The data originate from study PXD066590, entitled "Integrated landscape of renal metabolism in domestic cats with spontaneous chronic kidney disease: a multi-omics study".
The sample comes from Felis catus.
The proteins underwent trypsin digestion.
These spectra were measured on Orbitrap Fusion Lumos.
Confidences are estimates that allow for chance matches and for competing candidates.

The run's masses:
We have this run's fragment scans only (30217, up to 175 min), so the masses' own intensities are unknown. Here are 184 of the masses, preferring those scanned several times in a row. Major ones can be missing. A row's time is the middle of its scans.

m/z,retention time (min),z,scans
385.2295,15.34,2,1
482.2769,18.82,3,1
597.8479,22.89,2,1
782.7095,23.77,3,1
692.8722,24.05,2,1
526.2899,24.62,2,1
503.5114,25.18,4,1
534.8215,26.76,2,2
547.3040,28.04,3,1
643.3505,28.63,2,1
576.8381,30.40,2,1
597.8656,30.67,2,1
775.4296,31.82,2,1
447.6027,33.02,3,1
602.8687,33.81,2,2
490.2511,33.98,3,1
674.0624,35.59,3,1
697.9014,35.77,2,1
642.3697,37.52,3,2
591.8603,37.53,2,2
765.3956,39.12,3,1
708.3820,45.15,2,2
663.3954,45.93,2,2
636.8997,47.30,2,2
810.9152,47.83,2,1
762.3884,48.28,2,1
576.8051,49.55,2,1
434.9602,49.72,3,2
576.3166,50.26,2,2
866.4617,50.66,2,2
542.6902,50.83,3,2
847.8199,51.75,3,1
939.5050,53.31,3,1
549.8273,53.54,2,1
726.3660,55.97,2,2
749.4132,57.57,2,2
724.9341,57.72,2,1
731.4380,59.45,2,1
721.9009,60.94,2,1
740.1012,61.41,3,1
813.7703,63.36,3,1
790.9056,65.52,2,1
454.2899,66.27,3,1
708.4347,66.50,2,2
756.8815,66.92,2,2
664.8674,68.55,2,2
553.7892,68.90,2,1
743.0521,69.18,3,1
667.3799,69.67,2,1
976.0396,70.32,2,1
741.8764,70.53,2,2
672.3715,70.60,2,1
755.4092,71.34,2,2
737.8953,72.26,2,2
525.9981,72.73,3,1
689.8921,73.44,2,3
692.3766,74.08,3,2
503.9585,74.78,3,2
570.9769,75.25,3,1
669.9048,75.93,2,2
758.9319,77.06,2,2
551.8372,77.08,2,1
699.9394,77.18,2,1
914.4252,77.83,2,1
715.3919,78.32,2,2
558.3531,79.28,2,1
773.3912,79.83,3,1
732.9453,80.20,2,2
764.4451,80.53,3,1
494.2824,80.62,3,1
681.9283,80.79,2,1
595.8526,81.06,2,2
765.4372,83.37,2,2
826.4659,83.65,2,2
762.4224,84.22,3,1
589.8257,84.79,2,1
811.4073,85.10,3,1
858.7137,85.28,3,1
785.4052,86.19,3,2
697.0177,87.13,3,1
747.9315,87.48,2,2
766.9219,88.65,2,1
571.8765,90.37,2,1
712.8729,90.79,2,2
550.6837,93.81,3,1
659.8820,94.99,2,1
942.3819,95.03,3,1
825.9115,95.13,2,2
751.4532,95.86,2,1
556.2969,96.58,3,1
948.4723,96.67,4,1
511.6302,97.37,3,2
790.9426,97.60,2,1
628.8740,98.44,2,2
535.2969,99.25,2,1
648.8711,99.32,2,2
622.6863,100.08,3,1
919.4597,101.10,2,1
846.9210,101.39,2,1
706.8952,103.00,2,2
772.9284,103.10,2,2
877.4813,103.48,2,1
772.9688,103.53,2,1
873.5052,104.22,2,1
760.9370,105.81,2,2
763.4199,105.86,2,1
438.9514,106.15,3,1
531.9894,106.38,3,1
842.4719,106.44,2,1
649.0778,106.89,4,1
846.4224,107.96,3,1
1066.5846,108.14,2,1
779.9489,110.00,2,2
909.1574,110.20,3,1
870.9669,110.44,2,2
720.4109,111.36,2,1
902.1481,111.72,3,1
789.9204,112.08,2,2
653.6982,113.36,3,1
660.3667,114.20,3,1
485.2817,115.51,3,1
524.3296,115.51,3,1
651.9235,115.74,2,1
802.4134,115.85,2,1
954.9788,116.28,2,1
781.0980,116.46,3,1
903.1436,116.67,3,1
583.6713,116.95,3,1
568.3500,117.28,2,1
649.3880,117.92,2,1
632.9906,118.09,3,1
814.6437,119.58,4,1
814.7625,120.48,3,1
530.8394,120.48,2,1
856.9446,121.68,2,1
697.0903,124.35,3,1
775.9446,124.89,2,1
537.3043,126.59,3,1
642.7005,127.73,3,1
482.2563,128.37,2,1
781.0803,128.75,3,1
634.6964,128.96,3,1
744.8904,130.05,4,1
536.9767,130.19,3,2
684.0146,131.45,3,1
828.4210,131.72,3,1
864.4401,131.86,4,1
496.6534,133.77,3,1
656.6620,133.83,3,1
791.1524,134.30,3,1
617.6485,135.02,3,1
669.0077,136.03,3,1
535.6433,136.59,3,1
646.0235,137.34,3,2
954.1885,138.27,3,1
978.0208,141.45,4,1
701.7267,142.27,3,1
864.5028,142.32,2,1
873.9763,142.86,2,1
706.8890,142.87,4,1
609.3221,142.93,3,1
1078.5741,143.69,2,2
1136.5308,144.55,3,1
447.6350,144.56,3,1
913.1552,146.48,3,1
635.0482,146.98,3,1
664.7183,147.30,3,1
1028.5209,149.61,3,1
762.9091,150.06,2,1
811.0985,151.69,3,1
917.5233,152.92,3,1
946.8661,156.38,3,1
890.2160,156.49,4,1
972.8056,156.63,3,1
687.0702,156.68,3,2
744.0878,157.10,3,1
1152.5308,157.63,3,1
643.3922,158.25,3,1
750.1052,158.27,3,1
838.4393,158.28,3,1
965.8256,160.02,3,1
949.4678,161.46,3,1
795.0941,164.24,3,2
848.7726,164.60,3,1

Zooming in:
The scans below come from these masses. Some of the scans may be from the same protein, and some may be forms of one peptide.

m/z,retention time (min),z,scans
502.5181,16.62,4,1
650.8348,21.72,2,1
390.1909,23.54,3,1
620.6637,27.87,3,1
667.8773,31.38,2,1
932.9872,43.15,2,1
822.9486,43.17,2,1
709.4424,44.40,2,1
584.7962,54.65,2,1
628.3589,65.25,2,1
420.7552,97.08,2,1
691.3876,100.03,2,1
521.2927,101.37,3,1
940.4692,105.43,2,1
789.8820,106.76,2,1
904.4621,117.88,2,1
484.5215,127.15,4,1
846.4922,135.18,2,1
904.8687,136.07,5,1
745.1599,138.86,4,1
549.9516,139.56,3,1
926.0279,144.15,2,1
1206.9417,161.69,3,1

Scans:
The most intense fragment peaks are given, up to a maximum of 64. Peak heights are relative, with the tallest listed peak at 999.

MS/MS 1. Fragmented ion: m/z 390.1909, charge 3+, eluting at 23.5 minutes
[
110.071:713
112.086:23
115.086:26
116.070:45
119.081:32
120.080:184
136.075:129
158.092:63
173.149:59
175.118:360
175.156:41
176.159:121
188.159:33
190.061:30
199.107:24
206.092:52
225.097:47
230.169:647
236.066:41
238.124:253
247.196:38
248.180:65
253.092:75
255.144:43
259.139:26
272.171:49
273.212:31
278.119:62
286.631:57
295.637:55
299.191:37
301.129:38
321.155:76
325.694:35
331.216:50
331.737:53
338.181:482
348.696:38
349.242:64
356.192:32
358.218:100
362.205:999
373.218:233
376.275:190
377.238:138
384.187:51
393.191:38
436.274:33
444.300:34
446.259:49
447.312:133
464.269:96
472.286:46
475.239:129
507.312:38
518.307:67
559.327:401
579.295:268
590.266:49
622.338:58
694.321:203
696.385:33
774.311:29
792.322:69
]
Interpretation: (tmt)-FSDDHYR
Estimated confidence: 99%
Peak identities: 110.071 [imm(H)] | 112.086 [imm(R-NH3)] | 120.080 [imm(F)] | 136.075 [imm(Y)] | 158.092 [y1-NH3] | 175.118 [y1] | 225.097 [DH-CO internal] | 230.169 [intact tag] | 238.124 [y3^2] | 253.092 [DH internal] | 286.631 [y4-H2O^2] | 295.637 [y4^2] | 301.129 [HY internal] | 321.155 [y2-NH3] | 338.181 [y2] | 349.242 [a1] | 377.238 [b1] | 384.187 [precursor-H2O^3] | 436.274 [a2] | 446.259 [b2-H2O] | 464.269 [b2] | 475.239 [y3] | 579.295 [b3] | 590.266 [y4] | 694.321 [b4] | 774.311 [y6-H2O] | 792.322 [y6]

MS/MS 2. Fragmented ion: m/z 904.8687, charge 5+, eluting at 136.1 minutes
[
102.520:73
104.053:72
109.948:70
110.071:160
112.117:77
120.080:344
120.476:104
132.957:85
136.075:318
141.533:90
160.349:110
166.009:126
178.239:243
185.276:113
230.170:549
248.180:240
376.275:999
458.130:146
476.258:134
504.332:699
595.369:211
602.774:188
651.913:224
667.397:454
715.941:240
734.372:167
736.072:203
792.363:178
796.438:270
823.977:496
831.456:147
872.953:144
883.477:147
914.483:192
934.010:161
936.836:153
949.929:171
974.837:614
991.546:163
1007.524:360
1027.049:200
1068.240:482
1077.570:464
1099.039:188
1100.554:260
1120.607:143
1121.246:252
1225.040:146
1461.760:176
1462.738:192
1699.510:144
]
Interpretation: (tmt)-TYQK(tmt)PIIQSEYGADTIAGFHQDPPLMFSEEYQK(tmt) selected as M+1
Estimated confidence: 90%
Peak identities: 104.053 [imm(M)] | 110.071 [imm(H)] | 120.080 [imm(F)] | 136.075 [imm(Y)] | 230.170 [intact tag] | 376.275 [y1] | 504.332 [y2] | 595.369 [b6^2] | 651.913 [b7^2] | 667.397 [y3] | 715.941 [b8^2] | 796.438 [y4] | 823.977 [b10^2] | 974.837 [b22^3] | 1027.049 [b14^2] | 1077.570 [b15^2] | 1461.760 [b22^2]

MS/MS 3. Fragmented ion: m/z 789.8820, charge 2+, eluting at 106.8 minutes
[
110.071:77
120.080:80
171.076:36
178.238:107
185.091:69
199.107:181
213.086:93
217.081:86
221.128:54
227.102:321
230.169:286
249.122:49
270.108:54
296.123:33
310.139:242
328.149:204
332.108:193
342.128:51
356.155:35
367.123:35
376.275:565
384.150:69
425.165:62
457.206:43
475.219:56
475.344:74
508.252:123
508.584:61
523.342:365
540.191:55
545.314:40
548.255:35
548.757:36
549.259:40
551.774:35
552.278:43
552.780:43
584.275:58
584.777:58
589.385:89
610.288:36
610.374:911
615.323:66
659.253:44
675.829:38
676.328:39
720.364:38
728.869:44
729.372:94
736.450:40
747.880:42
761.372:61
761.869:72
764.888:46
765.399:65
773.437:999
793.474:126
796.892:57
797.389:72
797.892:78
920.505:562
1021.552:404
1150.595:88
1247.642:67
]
Interpretation: TDDPETFYSFK(tmt)
Estimated confidence: 99%
Peak identities: 120.080 [imm(F)] | 185.091 [DP-CO internal] | 199.107 [PE-CO internal] | 213.086 [DP internal] | 217.081 [b2] | 221.128 [TF-CO internal] | 227.102 [PE internal] | 230.169 [intact tag] | 249.122 [TF internal] | 310.139 [PET-H2O internal] | 328.149 [PET internal] | 332.108 [b3] | 342.128 [DPE internal] | 376.275 [y1] | 475.219 [PETF internal] | 523.342 [y2] | 540.191 [b5-H2O] | 610.374 [y3] | 615.323 [y8-H2O^2] | 659.253 [b6] | 773.437 [y4] | 920.505 [y5] | 1021.552 [y6] | 1150.595 [y7] | 1247.642 [y8]

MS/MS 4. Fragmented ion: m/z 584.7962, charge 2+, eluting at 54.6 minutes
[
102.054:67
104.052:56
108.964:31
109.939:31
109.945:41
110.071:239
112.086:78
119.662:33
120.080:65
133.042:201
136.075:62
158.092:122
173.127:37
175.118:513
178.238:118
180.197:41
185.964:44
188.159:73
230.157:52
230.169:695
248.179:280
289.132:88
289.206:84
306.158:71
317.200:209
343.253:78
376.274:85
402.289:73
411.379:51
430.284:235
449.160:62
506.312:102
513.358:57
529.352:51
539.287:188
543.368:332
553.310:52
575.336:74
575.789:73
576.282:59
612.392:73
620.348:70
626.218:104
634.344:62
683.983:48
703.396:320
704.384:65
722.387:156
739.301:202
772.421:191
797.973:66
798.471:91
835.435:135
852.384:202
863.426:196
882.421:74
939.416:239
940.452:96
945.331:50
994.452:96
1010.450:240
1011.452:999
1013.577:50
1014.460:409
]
Interpretation: (tmt)-SILC(cam)C(cam)MR
Estimated confidence: 99%
Peak identities: 104.052 [imm(M)] | 112.086 [imm(R-NH3)] | 133.042 [imm(C(cam))] | 158.092 [y1-NH3] | 175.118 [y1] | 230.169 [intact tag] | 289.132 [y2-NH3] | 289.206 [a1] | 306.158 [y2] | 317.200 [b1] | 402.289 [a2] | 430.284 [b2] | 449.160 [y3-NH3] | 543.368 [b3] | 575.789 [precursor-H2O^2] | 576.282 [precursor-NH3^2] | 626.218 [y4] | 703.396 [b4] | 739.301 [y5] | 835.435 [a5] | 852.384 [y6] | 863.426 [b5]

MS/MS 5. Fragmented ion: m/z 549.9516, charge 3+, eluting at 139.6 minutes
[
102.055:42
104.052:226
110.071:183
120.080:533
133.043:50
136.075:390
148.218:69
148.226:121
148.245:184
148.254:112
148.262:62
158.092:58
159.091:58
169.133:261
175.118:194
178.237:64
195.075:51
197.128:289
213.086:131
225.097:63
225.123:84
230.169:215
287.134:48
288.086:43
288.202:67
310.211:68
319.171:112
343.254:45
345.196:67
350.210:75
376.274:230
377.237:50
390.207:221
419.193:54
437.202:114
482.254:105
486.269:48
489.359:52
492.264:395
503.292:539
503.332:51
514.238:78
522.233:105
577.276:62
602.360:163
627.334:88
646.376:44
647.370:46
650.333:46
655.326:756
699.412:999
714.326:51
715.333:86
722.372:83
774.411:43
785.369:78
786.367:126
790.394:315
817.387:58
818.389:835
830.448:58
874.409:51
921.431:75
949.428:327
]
Interpretation: (tmt)-FDYYMPVIAGSR
Estimated confidence: 99%
Peak identities: 104.052 [imm(M)] | 120.080 [imm(F)] | 136.075 [imm(Y)] | 158.092 [y1-NH3] | 169.133 [PV-CO internal] | 175.118 [y1] | 197.128 [PV internal] | 230.169 [intact tag] | 310.211 [PVI internal] | 319.171 [y3] | 350.210 [y7^2] | 377.237 [b1] | 390.207 [y4] | 486.269 [y5-NH3] | 492.264 [b2] | 503.292 [y5] | 602.360 [y6] | 627.334 [a3] | 655.326 [b3] | 699.412 [y7] | 790.394 [a4] | 818.389 [b4] | 830.448 [y8] | 921.431 [a5] | 949.428 [b5]

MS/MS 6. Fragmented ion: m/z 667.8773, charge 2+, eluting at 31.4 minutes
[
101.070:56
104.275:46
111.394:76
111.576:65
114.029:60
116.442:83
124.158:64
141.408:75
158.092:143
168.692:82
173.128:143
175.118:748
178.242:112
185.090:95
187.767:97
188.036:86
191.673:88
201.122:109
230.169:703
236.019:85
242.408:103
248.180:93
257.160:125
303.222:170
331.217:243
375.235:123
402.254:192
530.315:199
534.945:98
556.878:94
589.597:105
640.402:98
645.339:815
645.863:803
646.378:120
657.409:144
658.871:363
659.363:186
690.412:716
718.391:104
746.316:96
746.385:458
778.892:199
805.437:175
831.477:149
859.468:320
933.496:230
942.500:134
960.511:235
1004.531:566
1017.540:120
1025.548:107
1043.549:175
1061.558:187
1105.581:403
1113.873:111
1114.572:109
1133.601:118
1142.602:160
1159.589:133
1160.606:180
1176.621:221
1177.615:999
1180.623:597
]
Interpretation: (tmt)-TAQDTLTTVR
Estimated confidence: 99%
Peak identities: 101.070 [imm(Q)] | 158.092 [y1-NH3] | 173.128 [TV-CO internal] | 175.118 [y1] | 201.122 [TV internal] | 230.169 [intact tag] | 257.160 [y2-NH3] | 303.222 [a1] | 331.217 [b1] | 375.235 [y3] | 402.254 [b2] | 530.315 [b3] | 645.339 [b4] | 658.871 [precursor-H2O^2] | 659.363 [precursor-NH3^2] | 690.412 [y6] | 718.391 [a5] | 746.385 [b5] | 805.437 [y7] | 831.477 [a6] | 859.468 [b6] | 933.496 [y8] | 942.500 [b7-H2O] | 960.511 [b7] | 1004.531 [y9] | 1043.549 [b8-H2O] | 1061.558 [b8]

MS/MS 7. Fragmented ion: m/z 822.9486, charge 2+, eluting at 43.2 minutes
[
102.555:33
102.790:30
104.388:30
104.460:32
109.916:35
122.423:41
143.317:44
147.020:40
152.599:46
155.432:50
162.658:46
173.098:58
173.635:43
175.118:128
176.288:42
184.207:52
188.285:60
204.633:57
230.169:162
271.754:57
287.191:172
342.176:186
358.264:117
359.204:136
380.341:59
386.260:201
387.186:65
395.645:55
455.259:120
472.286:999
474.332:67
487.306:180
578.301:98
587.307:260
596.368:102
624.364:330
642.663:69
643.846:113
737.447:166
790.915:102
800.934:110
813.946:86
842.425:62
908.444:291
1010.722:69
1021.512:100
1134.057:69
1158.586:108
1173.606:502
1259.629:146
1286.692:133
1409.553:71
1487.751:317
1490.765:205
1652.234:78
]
Interpretation: (tmt)-GVTHIGYTDLPSR
Estimated confidence: 99%
Peak identities: 175.118 [y1] | 230.169 [intact tag] | 287.191 [b1] | 342.176 [y3-NH3] | 358.264 [a2] | 359.204 [y3] | 386.260 [b2] | 455.259 [y4-NH3] | 472.286 [y4] | 487.306 [b3] | 578.301 [b9-H2O^2] | 587.307 [y5] | 596.368 [a4] | 624.364 [b4] | 643.846 [b10^2] | 737.447 [b5] | 813.946 [precursor-H2O^2] | 908.444 [y8] | 1158.586 [y10] | 1173.606 [b9] | 1259.629 [y11] | 1286.692 [b10]

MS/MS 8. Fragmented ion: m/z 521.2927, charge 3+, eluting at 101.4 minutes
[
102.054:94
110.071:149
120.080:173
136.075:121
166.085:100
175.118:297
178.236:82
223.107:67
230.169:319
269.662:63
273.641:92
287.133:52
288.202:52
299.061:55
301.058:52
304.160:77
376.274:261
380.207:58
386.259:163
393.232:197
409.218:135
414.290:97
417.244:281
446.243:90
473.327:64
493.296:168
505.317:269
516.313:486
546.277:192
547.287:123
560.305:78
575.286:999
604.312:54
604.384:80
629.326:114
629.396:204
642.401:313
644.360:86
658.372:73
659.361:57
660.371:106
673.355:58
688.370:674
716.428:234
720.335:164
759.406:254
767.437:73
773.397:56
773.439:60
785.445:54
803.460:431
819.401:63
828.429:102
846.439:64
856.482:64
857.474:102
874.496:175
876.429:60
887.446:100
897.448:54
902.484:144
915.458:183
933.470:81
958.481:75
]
Interpretation: (tmt)-ESEIASSLVLER
Estimated confidence: 99%
Peak identities: 102.054 [imm(E)] | 175.118 [y1] | 230.169 [intact tag] | 287.133 [y2-NH3] | 304.160 [y2] | 393.232 [y7-H2O^2] | 417.244 [y3] | 446.243 [b2] | 516.313 [y4] | 547.287 [a3] | 575.286 [b3] | 629.396 [y5] | 660.371 [a4] | 688.370 [b4] | 716.428 [y6] | 759.406 [b5] | 785.445 [y7-H2O] | 803.460 [y7] | 828.429 [b6-H2O] | 846.439 [b6] | 856.482 [y8-H2O] | 857.474 [y8-NH3] | 874.496 [y8] | 915.458 [b7-H2O] | 933.470 [b7]

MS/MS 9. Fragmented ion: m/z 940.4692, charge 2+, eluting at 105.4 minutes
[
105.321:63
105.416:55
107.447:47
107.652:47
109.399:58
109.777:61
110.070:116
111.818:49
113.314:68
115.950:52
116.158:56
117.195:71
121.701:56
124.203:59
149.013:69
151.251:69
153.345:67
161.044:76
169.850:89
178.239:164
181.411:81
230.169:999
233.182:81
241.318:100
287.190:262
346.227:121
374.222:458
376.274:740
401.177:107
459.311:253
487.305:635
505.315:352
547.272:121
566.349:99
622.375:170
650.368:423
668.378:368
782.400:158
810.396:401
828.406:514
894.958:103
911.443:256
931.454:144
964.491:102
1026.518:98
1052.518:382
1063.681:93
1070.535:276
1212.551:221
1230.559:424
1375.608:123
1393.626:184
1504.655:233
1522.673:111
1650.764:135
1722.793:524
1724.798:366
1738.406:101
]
Interpretation: (tmt)-GSLYC(cam)ELC(cam)YEK(tmt)
Estimated confidence: 99%
Peak identities: 230.169 [intact tag] | 287.190 [b1] | 346.227 [a2] | 374.222 [b2] | 376.274 [y1] | 459.311 [a3] | 487.305 [b3] | 505.315 [y2] | 622.375 [a4] | 650.368 [b4] | 668.378 [y3] | 782.400 [a5] | 810.396 [b5] | 828.406 [y4] | 931.454 [precursor-H2O^2] | 1052.518 [b7] | 1070.535 [y6] | 1212.551 [b8] | 1230.559 [y7] | 1375.608 [b9] | 1393.626 [y8] | 1504.655 [b10]

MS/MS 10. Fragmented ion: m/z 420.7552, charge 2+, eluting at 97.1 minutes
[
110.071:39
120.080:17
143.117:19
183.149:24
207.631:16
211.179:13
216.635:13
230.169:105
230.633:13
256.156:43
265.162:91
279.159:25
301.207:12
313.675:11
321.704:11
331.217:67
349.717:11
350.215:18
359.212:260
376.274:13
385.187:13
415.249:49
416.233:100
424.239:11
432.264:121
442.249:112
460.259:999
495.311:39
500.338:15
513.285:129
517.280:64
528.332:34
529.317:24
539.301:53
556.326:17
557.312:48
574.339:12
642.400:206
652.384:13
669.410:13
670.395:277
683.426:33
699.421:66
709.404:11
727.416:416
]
Interpretation: none found

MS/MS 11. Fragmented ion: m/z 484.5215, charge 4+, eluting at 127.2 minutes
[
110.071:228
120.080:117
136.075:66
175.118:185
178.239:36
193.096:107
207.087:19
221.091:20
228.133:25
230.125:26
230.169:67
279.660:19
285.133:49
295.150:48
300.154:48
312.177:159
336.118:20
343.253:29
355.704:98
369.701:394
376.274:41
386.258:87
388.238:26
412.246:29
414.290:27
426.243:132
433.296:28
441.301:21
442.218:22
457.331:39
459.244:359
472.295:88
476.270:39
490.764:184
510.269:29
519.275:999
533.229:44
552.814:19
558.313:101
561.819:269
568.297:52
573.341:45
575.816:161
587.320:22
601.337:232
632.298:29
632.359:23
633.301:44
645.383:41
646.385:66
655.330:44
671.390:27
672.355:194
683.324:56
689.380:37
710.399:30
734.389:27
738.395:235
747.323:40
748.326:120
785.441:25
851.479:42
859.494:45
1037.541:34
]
Interpretation: (tmt)-LEEHLEGIINVFHR
Estimated confidence: 99%
Peak identities: 110.071 [imm(H)] | 120.080 [imm(F)] | 175.118 [y1] | 228.133 [IN internal] | 230.125 [y3^2] | 230.169 [intact tag] | 279.660 [y4^2] | 285.133 [FH internal] | 295.150 [y2-NH3] | 300.154 [LEG internal] | 312.177 [y2] | 343.253 [b1] | 369.701 [b4^2] | 426.243 [b5^2] | 442.218 [y3-NH3] | 459.244 [y3] | 472.295 [b2] | 490.764 [b6^2] | 510.269 [b7-H2O^2] | 519.275 [b7^2] | 558.313 [y4] | 573.341 [a3] | 575.816 [b8^2] | 601.337 [b3] | 632.359 [b9^2] | 655.330 [y5-NH3] | 672.355 [y5] | 689.380 [b10^2] | 710.399 [a4] | 738.395 [b4] | 785.441 [y6] | 851.479 [b5] | 1037.541 [b7]

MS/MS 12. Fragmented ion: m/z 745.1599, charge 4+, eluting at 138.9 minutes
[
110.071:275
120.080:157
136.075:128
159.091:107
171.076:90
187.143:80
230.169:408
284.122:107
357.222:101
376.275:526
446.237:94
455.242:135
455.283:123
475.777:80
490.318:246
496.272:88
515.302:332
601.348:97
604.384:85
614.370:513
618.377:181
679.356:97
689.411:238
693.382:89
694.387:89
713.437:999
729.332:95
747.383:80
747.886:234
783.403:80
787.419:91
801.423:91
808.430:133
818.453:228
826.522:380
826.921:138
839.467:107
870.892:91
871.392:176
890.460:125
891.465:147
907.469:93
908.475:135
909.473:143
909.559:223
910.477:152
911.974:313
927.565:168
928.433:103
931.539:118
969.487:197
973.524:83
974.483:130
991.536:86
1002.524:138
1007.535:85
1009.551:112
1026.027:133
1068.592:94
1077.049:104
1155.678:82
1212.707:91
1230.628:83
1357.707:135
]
Interpretation: (tmt)-IGDVVLTIDGISAHGMTHLEAQNK(tmt)
Estimated confidence: 99%
Peak identities: 110.071 [imm(H)] | 230.169 [intact tag] | 376.275 [y1] | 490.318 [y2] | 515.302 [b3] | 601.348 [y3-NH3] | 614.370 [b4] | 618.377 [y3] | 679.356 [y10^2] | 689.411 [y4] | 713.437 [b5] | 747.886 [y11^2] | 783.403 [y12^2] | 787.419 [b21^3] | 801.423 [y5-NH3] | 818.453 [y5] | 826.522 [b6] | 826.921 [y13^2] | 839.467 [b15^2] | 909.559 [b7-H2O] | 911.974 [y15^2] | 927.565 [b7] | 931.539 [y6] | 969.487 [y16^2] | 1026.027 [y17^2] | 1068.592 [y7] | 1155.678 [b9] | 1212.707 [b10] | 1357.707 [y10]

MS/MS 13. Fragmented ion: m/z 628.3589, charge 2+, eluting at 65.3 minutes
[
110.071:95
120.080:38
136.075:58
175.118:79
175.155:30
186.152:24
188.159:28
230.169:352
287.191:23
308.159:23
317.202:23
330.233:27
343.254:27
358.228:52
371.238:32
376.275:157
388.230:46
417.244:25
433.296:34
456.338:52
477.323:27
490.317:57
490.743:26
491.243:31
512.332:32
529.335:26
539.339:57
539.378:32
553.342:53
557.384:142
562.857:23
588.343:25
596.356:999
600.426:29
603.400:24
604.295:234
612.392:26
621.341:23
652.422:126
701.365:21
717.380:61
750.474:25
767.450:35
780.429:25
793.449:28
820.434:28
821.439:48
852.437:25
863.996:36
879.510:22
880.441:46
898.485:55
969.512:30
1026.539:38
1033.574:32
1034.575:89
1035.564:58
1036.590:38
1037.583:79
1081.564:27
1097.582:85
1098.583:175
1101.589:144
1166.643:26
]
Interpretation: (tmt)-GAMDLYK(tmt)
Estimated confidence: 99%
Peak identities: 136.075 [imm(Y)] | 230.169 [intact tag] | 287.191 [b1] | 330.233 [a2] | 358.228 [b2] | 376.275 [y1] | 539.339 [y2] | 604.295 [b4] | 652.422 [y3] | 717.380 [b5] | 767.450 [y4] | 880.441 [b6] | 898.485 [y5]

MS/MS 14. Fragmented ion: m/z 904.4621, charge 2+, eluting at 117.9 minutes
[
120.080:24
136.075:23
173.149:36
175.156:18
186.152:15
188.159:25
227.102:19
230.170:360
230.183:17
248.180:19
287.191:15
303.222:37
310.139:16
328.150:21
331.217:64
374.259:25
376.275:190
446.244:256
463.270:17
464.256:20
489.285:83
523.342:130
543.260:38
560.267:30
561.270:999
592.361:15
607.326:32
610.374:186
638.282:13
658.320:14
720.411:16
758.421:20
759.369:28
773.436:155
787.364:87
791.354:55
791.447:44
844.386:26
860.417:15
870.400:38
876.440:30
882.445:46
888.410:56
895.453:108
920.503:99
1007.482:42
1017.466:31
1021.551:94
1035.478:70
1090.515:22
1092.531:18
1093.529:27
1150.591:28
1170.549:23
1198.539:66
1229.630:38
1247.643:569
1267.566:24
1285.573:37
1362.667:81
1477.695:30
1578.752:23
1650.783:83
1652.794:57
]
Compared with scan 3, the neutral mass is about 229.16 Da heavier. Shared peaks include that scan's y1, y2, y3, y4, y5, y6, y7 and y8. Shifted by that mass: that scan's b2 to 446.244, b3 to 561.270, b6 to 888.410.
Interpretation: (tmt)-TDDPETFYSFK(tmt)
Estimated confidence: 99%
Peak identities: 120.080 [imm(F)] | 136.075 [imm(Y)] | 227.102 [PE internal] | 230.170 [intact tag] | 303.222 [a1] | 310.139 [PET-H2O internal] | 328.150 [PET internal] | 331.217 [b1] | 376.275 [y1] | 446.244 [b2] | 523.342 [y2] | 543.260 [b3-H2O] | 561.270 [b3] | 592.361 [y3-H2O] | 610.374 [y3] | 638.282 [PETFY internal] | 658.320 [b4] | 759.369 [a5] | 773.436 [y4] | 787.364 [b5] | 860.417 [a6] | 870.400 [b6-H2O] | 888.410 [b6] | 895.453 [precursor-H2O^2] | 920.503 [y5] | 1007.482 [a7] | 1017.466 [b7-H2O] | 1021.551 [y6] | 1035.478 [b7] | 1150.591 [y7] | 1170.549 [a8] | 1198.539 [b8] | 1229.630 [y8-H2O] | 1247.643 [y8] | 1267.566 [b9-H2O] | 1285.573 [b9] | 1362.667 [y9] | 1477.695 [y10]

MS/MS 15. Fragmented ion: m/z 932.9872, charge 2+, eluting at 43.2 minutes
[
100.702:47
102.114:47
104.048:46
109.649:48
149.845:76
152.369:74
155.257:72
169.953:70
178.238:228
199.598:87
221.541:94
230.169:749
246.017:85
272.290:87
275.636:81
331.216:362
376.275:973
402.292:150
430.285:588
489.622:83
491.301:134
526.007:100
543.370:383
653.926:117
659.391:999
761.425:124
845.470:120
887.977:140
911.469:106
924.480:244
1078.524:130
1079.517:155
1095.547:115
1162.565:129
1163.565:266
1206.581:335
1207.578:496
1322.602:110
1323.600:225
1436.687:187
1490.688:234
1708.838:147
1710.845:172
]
Interpretation: (tmt)-TVLC(cam)GTC(cam)GQPADK(tmt)
Estimated confidence: 99%
Peak identities: 230.169 [intact tag] | 331.216 [b1] | 376.275 [y1] | 402.292 [a2] | 430.285 [b2] | 491.301 [y2] | 543.370 [b3] | 659.391 [y4] | 924.480 [precursor-NH3^2] | 1078.524 [b8] | 1162.565 [y9] | 1206.581 [b9] | 1207.578 [b9 isotope] | 1322.602 [y10]

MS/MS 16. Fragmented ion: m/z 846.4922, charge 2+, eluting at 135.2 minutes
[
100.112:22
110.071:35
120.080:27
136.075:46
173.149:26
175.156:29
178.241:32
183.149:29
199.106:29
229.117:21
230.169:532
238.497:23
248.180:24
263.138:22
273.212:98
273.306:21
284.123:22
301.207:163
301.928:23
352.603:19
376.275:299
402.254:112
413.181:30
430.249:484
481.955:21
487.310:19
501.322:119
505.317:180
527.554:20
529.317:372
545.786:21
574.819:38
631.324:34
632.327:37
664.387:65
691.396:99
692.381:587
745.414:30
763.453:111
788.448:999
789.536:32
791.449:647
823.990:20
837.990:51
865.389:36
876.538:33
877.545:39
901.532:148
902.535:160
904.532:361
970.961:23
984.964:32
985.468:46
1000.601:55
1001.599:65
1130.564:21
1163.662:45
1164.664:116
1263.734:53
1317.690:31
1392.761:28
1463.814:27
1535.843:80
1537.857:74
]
Interpretation: (tmt)-AEVYVIPWEK(tmt)
Estimated confidence: 99%
Peak identities: 136.075 [imm(Y)] | 229.117 [EV internal] | 230.169 [intact tag] | 263.138 [VY internal] | 273.212 [a1] | 301.207 [b1] | 376.275 [y1] | 402.254 [a2] | 413.181 [PWE internal] | 430.249 [b2] | 487.310 [y2-H2O] | 501.322 [a3] | 505.317 [y2] | 529.317 [b3] | 664.387 [a4] | 691.396 [y3] | 692.381 [b4] | 763.453 [a5] | 788.448 [y4] | 791.449 [b5] | 876.538 [a6] | 901.532 [y5] | 902.535 [y5 isotope] | 904.532 [b6] | 1000.601 [y6] | 1001.599 [y6 isotope] | 1163.662 [y7]

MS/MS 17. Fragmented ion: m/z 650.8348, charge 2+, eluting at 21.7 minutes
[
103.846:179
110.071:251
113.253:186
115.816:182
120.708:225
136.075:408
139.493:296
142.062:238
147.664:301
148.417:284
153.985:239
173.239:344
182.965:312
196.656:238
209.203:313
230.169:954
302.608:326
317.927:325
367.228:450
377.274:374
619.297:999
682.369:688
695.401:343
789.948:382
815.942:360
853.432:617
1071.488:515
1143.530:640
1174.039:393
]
Interpretation: (tmt)-HLSDGNIC(cam)R
Estimated confidence: 90%
Peak identities: 110.071 [imm(H)] | 230.169 [intact tag] | 367.228 [b1] | 619.297 [y5] | 682.369 [b4] | 853.432 [b6]

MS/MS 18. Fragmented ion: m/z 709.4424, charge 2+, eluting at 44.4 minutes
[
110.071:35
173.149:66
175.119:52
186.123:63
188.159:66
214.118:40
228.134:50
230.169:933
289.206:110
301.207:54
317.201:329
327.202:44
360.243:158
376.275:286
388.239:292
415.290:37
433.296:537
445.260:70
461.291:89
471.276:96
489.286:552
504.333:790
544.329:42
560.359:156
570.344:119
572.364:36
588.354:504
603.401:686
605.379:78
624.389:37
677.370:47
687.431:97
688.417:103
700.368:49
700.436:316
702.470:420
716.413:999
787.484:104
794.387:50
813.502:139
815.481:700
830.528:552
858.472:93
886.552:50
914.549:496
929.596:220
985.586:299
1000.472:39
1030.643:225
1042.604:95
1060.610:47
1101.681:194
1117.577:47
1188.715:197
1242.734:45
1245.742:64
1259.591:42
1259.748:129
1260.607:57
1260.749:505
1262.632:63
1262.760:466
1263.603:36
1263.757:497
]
Interpretation: (tmt)-SATVQVVAGK(tmt)
Estimated confidence: 99%
Peak identities: 228.134 [VQ internal] | 230.169 [intact tag] | 289.206 [a1] | 317.201 [b1] | 327.202 [VQV internal] | 360.243 [a2] | 376.275 [y1] | 388.239 [b2] | 433.296 [y2] | 461.291 [a3] | 471.276 [b3-H2O] | 489.286 [b3] | 504.333 [y3] | 560.359 [a4] | 570.344 [b4-H2O] | 588.354 [b4] | 603.401 [y4] | 688.417 [a5] | 700.436 [precursor-H2O^2] | 702.470 [y5] | 716.413 [b5] | 787.484 [a6] | 813.502 [y6-NH3] | 815.481 [b6] | 830.528 [y6] | 886.552 [a7] | 914.549 [b7] | 929.596 [y7] | 985.586 [b8] | 1030.643 [y8] | 1042.604 [b9] | 1101.681 [y9]

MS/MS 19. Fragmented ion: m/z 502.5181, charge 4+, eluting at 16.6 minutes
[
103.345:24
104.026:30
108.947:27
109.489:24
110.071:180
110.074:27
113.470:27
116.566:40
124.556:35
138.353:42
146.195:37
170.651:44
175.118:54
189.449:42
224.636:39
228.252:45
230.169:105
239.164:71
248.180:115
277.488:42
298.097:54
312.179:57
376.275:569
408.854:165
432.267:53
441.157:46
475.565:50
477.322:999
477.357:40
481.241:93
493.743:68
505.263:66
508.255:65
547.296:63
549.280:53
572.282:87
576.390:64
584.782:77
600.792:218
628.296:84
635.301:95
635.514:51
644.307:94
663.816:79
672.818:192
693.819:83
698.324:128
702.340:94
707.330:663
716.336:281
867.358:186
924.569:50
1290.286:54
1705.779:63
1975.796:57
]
Interpretation: (tmt)-ASSHSSQTQGSGSVTK(tmt)
Estimated confidence: 99%
Peak identities: 110.071 [imm(H)] | 230.169 [intact tag] | 239.164 [y2^2] | 376.275 [y1] | 477.322 [y2] | 508.255 [b8^2] | 572.282 [b9^2] | 576.390 [y3] | 600.792 [b10^2] | 635.301 [b11-H2O^2] | 644.307 [b11^2] | 663.816 [b12-H2O^2] | 672.818 [b12^2] | 707.330 [b13-H2O^2] | 716.336 [b13^2]

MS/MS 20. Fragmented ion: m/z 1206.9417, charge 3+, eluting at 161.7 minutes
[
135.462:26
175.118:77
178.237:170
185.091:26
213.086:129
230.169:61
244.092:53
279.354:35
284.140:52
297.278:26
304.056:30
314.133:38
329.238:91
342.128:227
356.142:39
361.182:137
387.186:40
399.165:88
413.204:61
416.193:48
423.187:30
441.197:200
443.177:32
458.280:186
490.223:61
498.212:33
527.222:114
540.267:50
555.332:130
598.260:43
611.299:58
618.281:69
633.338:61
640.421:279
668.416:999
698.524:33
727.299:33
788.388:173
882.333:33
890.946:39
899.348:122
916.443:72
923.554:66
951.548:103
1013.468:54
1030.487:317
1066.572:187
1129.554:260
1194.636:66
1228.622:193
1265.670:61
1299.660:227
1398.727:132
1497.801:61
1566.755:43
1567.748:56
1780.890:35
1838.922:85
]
Interpretation: (tmt)-VEPIPWDQAEGDLTPDEVVAVVNQGLQEGER
Estimated confidence: 99%
Peak identities: 175.118 [y1] | 185.091 [PD-CO internal] | 213.086 [PD internal] | 230.169 [intact tag] | 244.092 [DQ internal] | 284.140 [PW internal] | 314.133 [TPD internal] | 329.238 [b1] | 342.128 [PDE internal] | 361.182 [y3] | 387.186 [GDLT internal] | 399.165 [PWD internal] | 441.197 [PDEV internal] | 443.177 [TPDE internal] | 458.280 [b2] | 490.223 [y4] | 527.222 [PWDQ internal] | 540.267 [PDEVV internal] | 555.332 [b3] | 598.260 [PWDQA internal] | 611.299 [PDEVVA internal] | 618.281 [y5] | 640.421 [a4] | 668.416 [b4] | 727.299 [PWDQAE internal] | 788.388 [y7] | 916.443 [y8] | 923.554 [a6] | 951.548 [b6] | 1013.468 [y9-NH3] | 1030.487 [y9] | 1066.572 [b7] | 1129.554 [y10] | 1194.636 [b8] | 1228.622 [y11] | 1265.670 [b9] | 1299.660 [y12] | 1398.727 [y13] | 1497.801 [y14] | 1566.755 [b12] | 1567.748 [b12 isotope] | 1780.890 [b14] | 1838.922 [y17]

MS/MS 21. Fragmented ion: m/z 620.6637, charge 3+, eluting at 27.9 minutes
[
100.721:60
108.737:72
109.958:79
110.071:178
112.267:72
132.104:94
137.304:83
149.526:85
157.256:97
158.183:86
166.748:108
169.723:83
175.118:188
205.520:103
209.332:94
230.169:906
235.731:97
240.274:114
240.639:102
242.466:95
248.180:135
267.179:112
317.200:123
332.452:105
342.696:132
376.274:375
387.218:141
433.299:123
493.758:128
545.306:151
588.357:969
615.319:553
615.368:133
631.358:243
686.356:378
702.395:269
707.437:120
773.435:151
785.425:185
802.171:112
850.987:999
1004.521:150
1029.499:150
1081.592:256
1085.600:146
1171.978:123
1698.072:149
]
Interpretation: (tmt)-ISNSAASSGAVAPANSAR
Estimated confidence: 90%
Peak identities: 175.118 [y1] | 230.169 [intact tag] | 615.319 [y6] | 631.358 [b4] | 686.356 [y7] | 702.395 [b5] | 773.435 [b6] | 785.425 [y8] | 1004.521 [b9]

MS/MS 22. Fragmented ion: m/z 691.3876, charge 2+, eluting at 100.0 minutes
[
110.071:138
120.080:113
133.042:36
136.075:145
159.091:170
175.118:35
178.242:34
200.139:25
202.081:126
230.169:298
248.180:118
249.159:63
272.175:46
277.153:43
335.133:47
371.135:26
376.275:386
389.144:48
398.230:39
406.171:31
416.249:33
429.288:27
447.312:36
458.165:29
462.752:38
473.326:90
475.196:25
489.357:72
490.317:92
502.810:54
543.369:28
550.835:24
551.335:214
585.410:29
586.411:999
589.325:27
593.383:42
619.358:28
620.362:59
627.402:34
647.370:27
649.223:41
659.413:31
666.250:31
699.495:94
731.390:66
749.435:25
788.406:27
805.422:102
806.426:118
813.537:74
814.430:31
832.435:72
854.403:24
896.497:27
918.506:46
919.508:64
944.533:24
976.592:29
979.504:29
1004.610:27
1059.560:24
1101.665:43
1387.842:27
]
Interpretation: SNFGYNIPLK(tmt)
Estimated confidence: 99%
Peak identities: 120.080 [imm(F)] | 136.075 [imm(Y)] | 202.081 [b2] | 230.169 [intact tag] | 335.133 [GYN internal] | 376.275 [y1] | 389.144 [b4-NH3] | 406.171 [b4] | 489.357 [y2] | 586.411 [y3] | 666.250 [b6-NH3] | 699.495 [y4] | 813.537 [y5] | 976.592 [y6]

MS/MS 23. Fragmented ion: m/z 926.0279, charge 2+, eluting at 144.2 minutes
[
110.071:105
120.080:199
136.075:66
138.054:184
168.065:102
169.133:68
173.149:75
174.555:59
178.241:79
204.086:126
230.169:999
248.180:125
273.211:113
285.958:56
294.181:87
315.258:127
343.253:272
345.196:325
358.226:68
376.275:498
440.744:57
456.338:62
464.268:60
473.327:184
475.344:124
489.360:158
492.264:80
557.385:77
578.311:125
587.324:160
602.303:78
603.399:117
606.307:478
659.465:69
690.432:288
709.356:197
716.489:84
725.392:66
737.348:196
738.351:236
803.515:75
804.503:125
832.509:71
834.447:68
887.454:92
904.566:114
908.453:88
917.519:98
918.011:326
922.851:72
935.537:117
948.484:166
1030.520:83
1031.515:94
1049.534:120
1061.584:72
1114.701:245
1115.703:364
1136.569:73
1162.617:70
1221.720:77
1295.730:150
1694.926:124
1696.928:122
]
Interpretation: (tmt)-DFNMPLTISNLK(tmt)
Estimated confidence: 99%
Peak identities: 120.080 [imm(F)] | 230.169 [intact tag] | 345.196 [b1] | 376.275 [y1] | 464.268 [a2] | 489.360 [y2] | 492.264 [b2] | 578.311 [a3] | 603.399 [y3] | 606.307 [b3] | 690.432 [y4] | 709.356 [a4] | 737.348 [b4] | 803.515 [y5] | 904.566 [y6] | 917.519 [precursor-NH3^2] | 1030.520 [b7-H2O] | 1031.515 [b7-H2O isotope] | 1114.701 [y8]

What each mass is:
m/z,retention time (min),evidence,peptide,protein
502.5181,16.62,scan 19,(tmt)-ASSHSSQTQGSGSVTK(tmt),LMNA
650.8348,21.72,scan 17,(tmt)-HLSDGNIC(cam)R,BPHL
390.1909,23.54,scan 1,(tmt)-FSDDHYR,NNT
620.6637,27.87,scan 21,(tmt)-ISNSAASSGAVAPANSAR,PDLIM5
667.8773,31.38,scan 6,(tmt)-TAQDTLTTVR,APOC3
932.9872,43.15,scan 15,(tmt)-TVLC(cam)GTC(cam)GQPADK(tmt),LMNA
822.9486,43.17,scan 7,(tmt)-GVTHIGYTDLPSR,NNT
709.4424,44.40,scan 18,(tmt)-SATVQVVAGK(tmt),KNG1
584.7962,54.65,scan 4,(tmt)-SILC(cam)C(cam)MR,ADA
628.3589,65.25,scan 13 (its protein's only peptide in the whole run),(tmt)-GAMDLYK(tmt),SAT2 (rests on one peptide)
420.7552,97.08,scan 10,not assigned,-
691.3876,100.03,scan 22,SNFGYNIPLK(tmt),PSMA3
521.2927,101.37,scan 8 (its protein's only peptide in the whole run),(tmt)-ESEIASSLVLER,SSBP1 (rests on one peptide)
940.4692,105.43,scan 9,(tmt)-GSLYC(cam)ELC(cam)YEK(tmt),PDLIM5
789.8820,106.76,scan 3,TDDPETFYSFK(tmt),KNG1
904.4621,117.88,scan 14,(tmt)-TDDPETFYSFK(tmt),KNG1
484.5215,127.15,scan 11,(tmt)-LEEHLEGIINVFHR,S100A12
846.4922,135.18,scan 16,(tmt)-AEVYVIPWEK(tmt),KNG1
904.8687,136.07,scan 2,(tmt)-TYQK(tmt)PIIQSEYGADTIAGFHQDPPLMFSEEYQK(tmt) selected as M+1,GUSB
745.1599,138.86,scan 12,(tmt)-IGDVVLTIDGISAHGMTHLEAQNK(tmt),PDLIM5
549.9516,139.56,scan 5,(tmt)-FDYYMPVIAGSR,ADA
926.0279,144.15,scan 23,(tmt)-DFNMPLTISNLK(tmt),PDLIM5
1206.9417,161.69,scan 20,(tmt)-VEPIPWDQAEGDLTPDEVVAVVNQGLQEGER,ADA

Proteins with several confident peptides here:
- Scans 1 and 7: 2 peptides of proton-translocating NAD(P)(+) transhydrogenase (NNT, A0ABI7ZK95). These scans cover residues 103-109 and 369-381 of its 1088 residues.
- Scans 3, 14, 16 and 18: 3 peptides of Cystatin kininogen-type domain-containing protein (KNG1, A0ABI7ZEX4). These scans cover residues 65-75, 306-315 and 353-362 of its 644 residues.
- Scans 4, 5 and 20: 3 peptides of Adenosine deaminase (ADA, A0ABI7YI20). These scans cover residues 65-76, 112-142 and 150-156 of its 363 residues.
- Scans 9, 12, 21 and 23: 4 peptides of PDZ and LIM domain 5 (PDLIM5, A0ABI7XXG6). These scans cover residues 23-34, 46-69, 382-399 and 469-479 of its 634 residues.
- Scans 15 and 19: 2 peptides of Lamin A/C (LMNA, A0ABI7X8J7). These scans cover residues 402-417 and 555-567 of its 634 residues.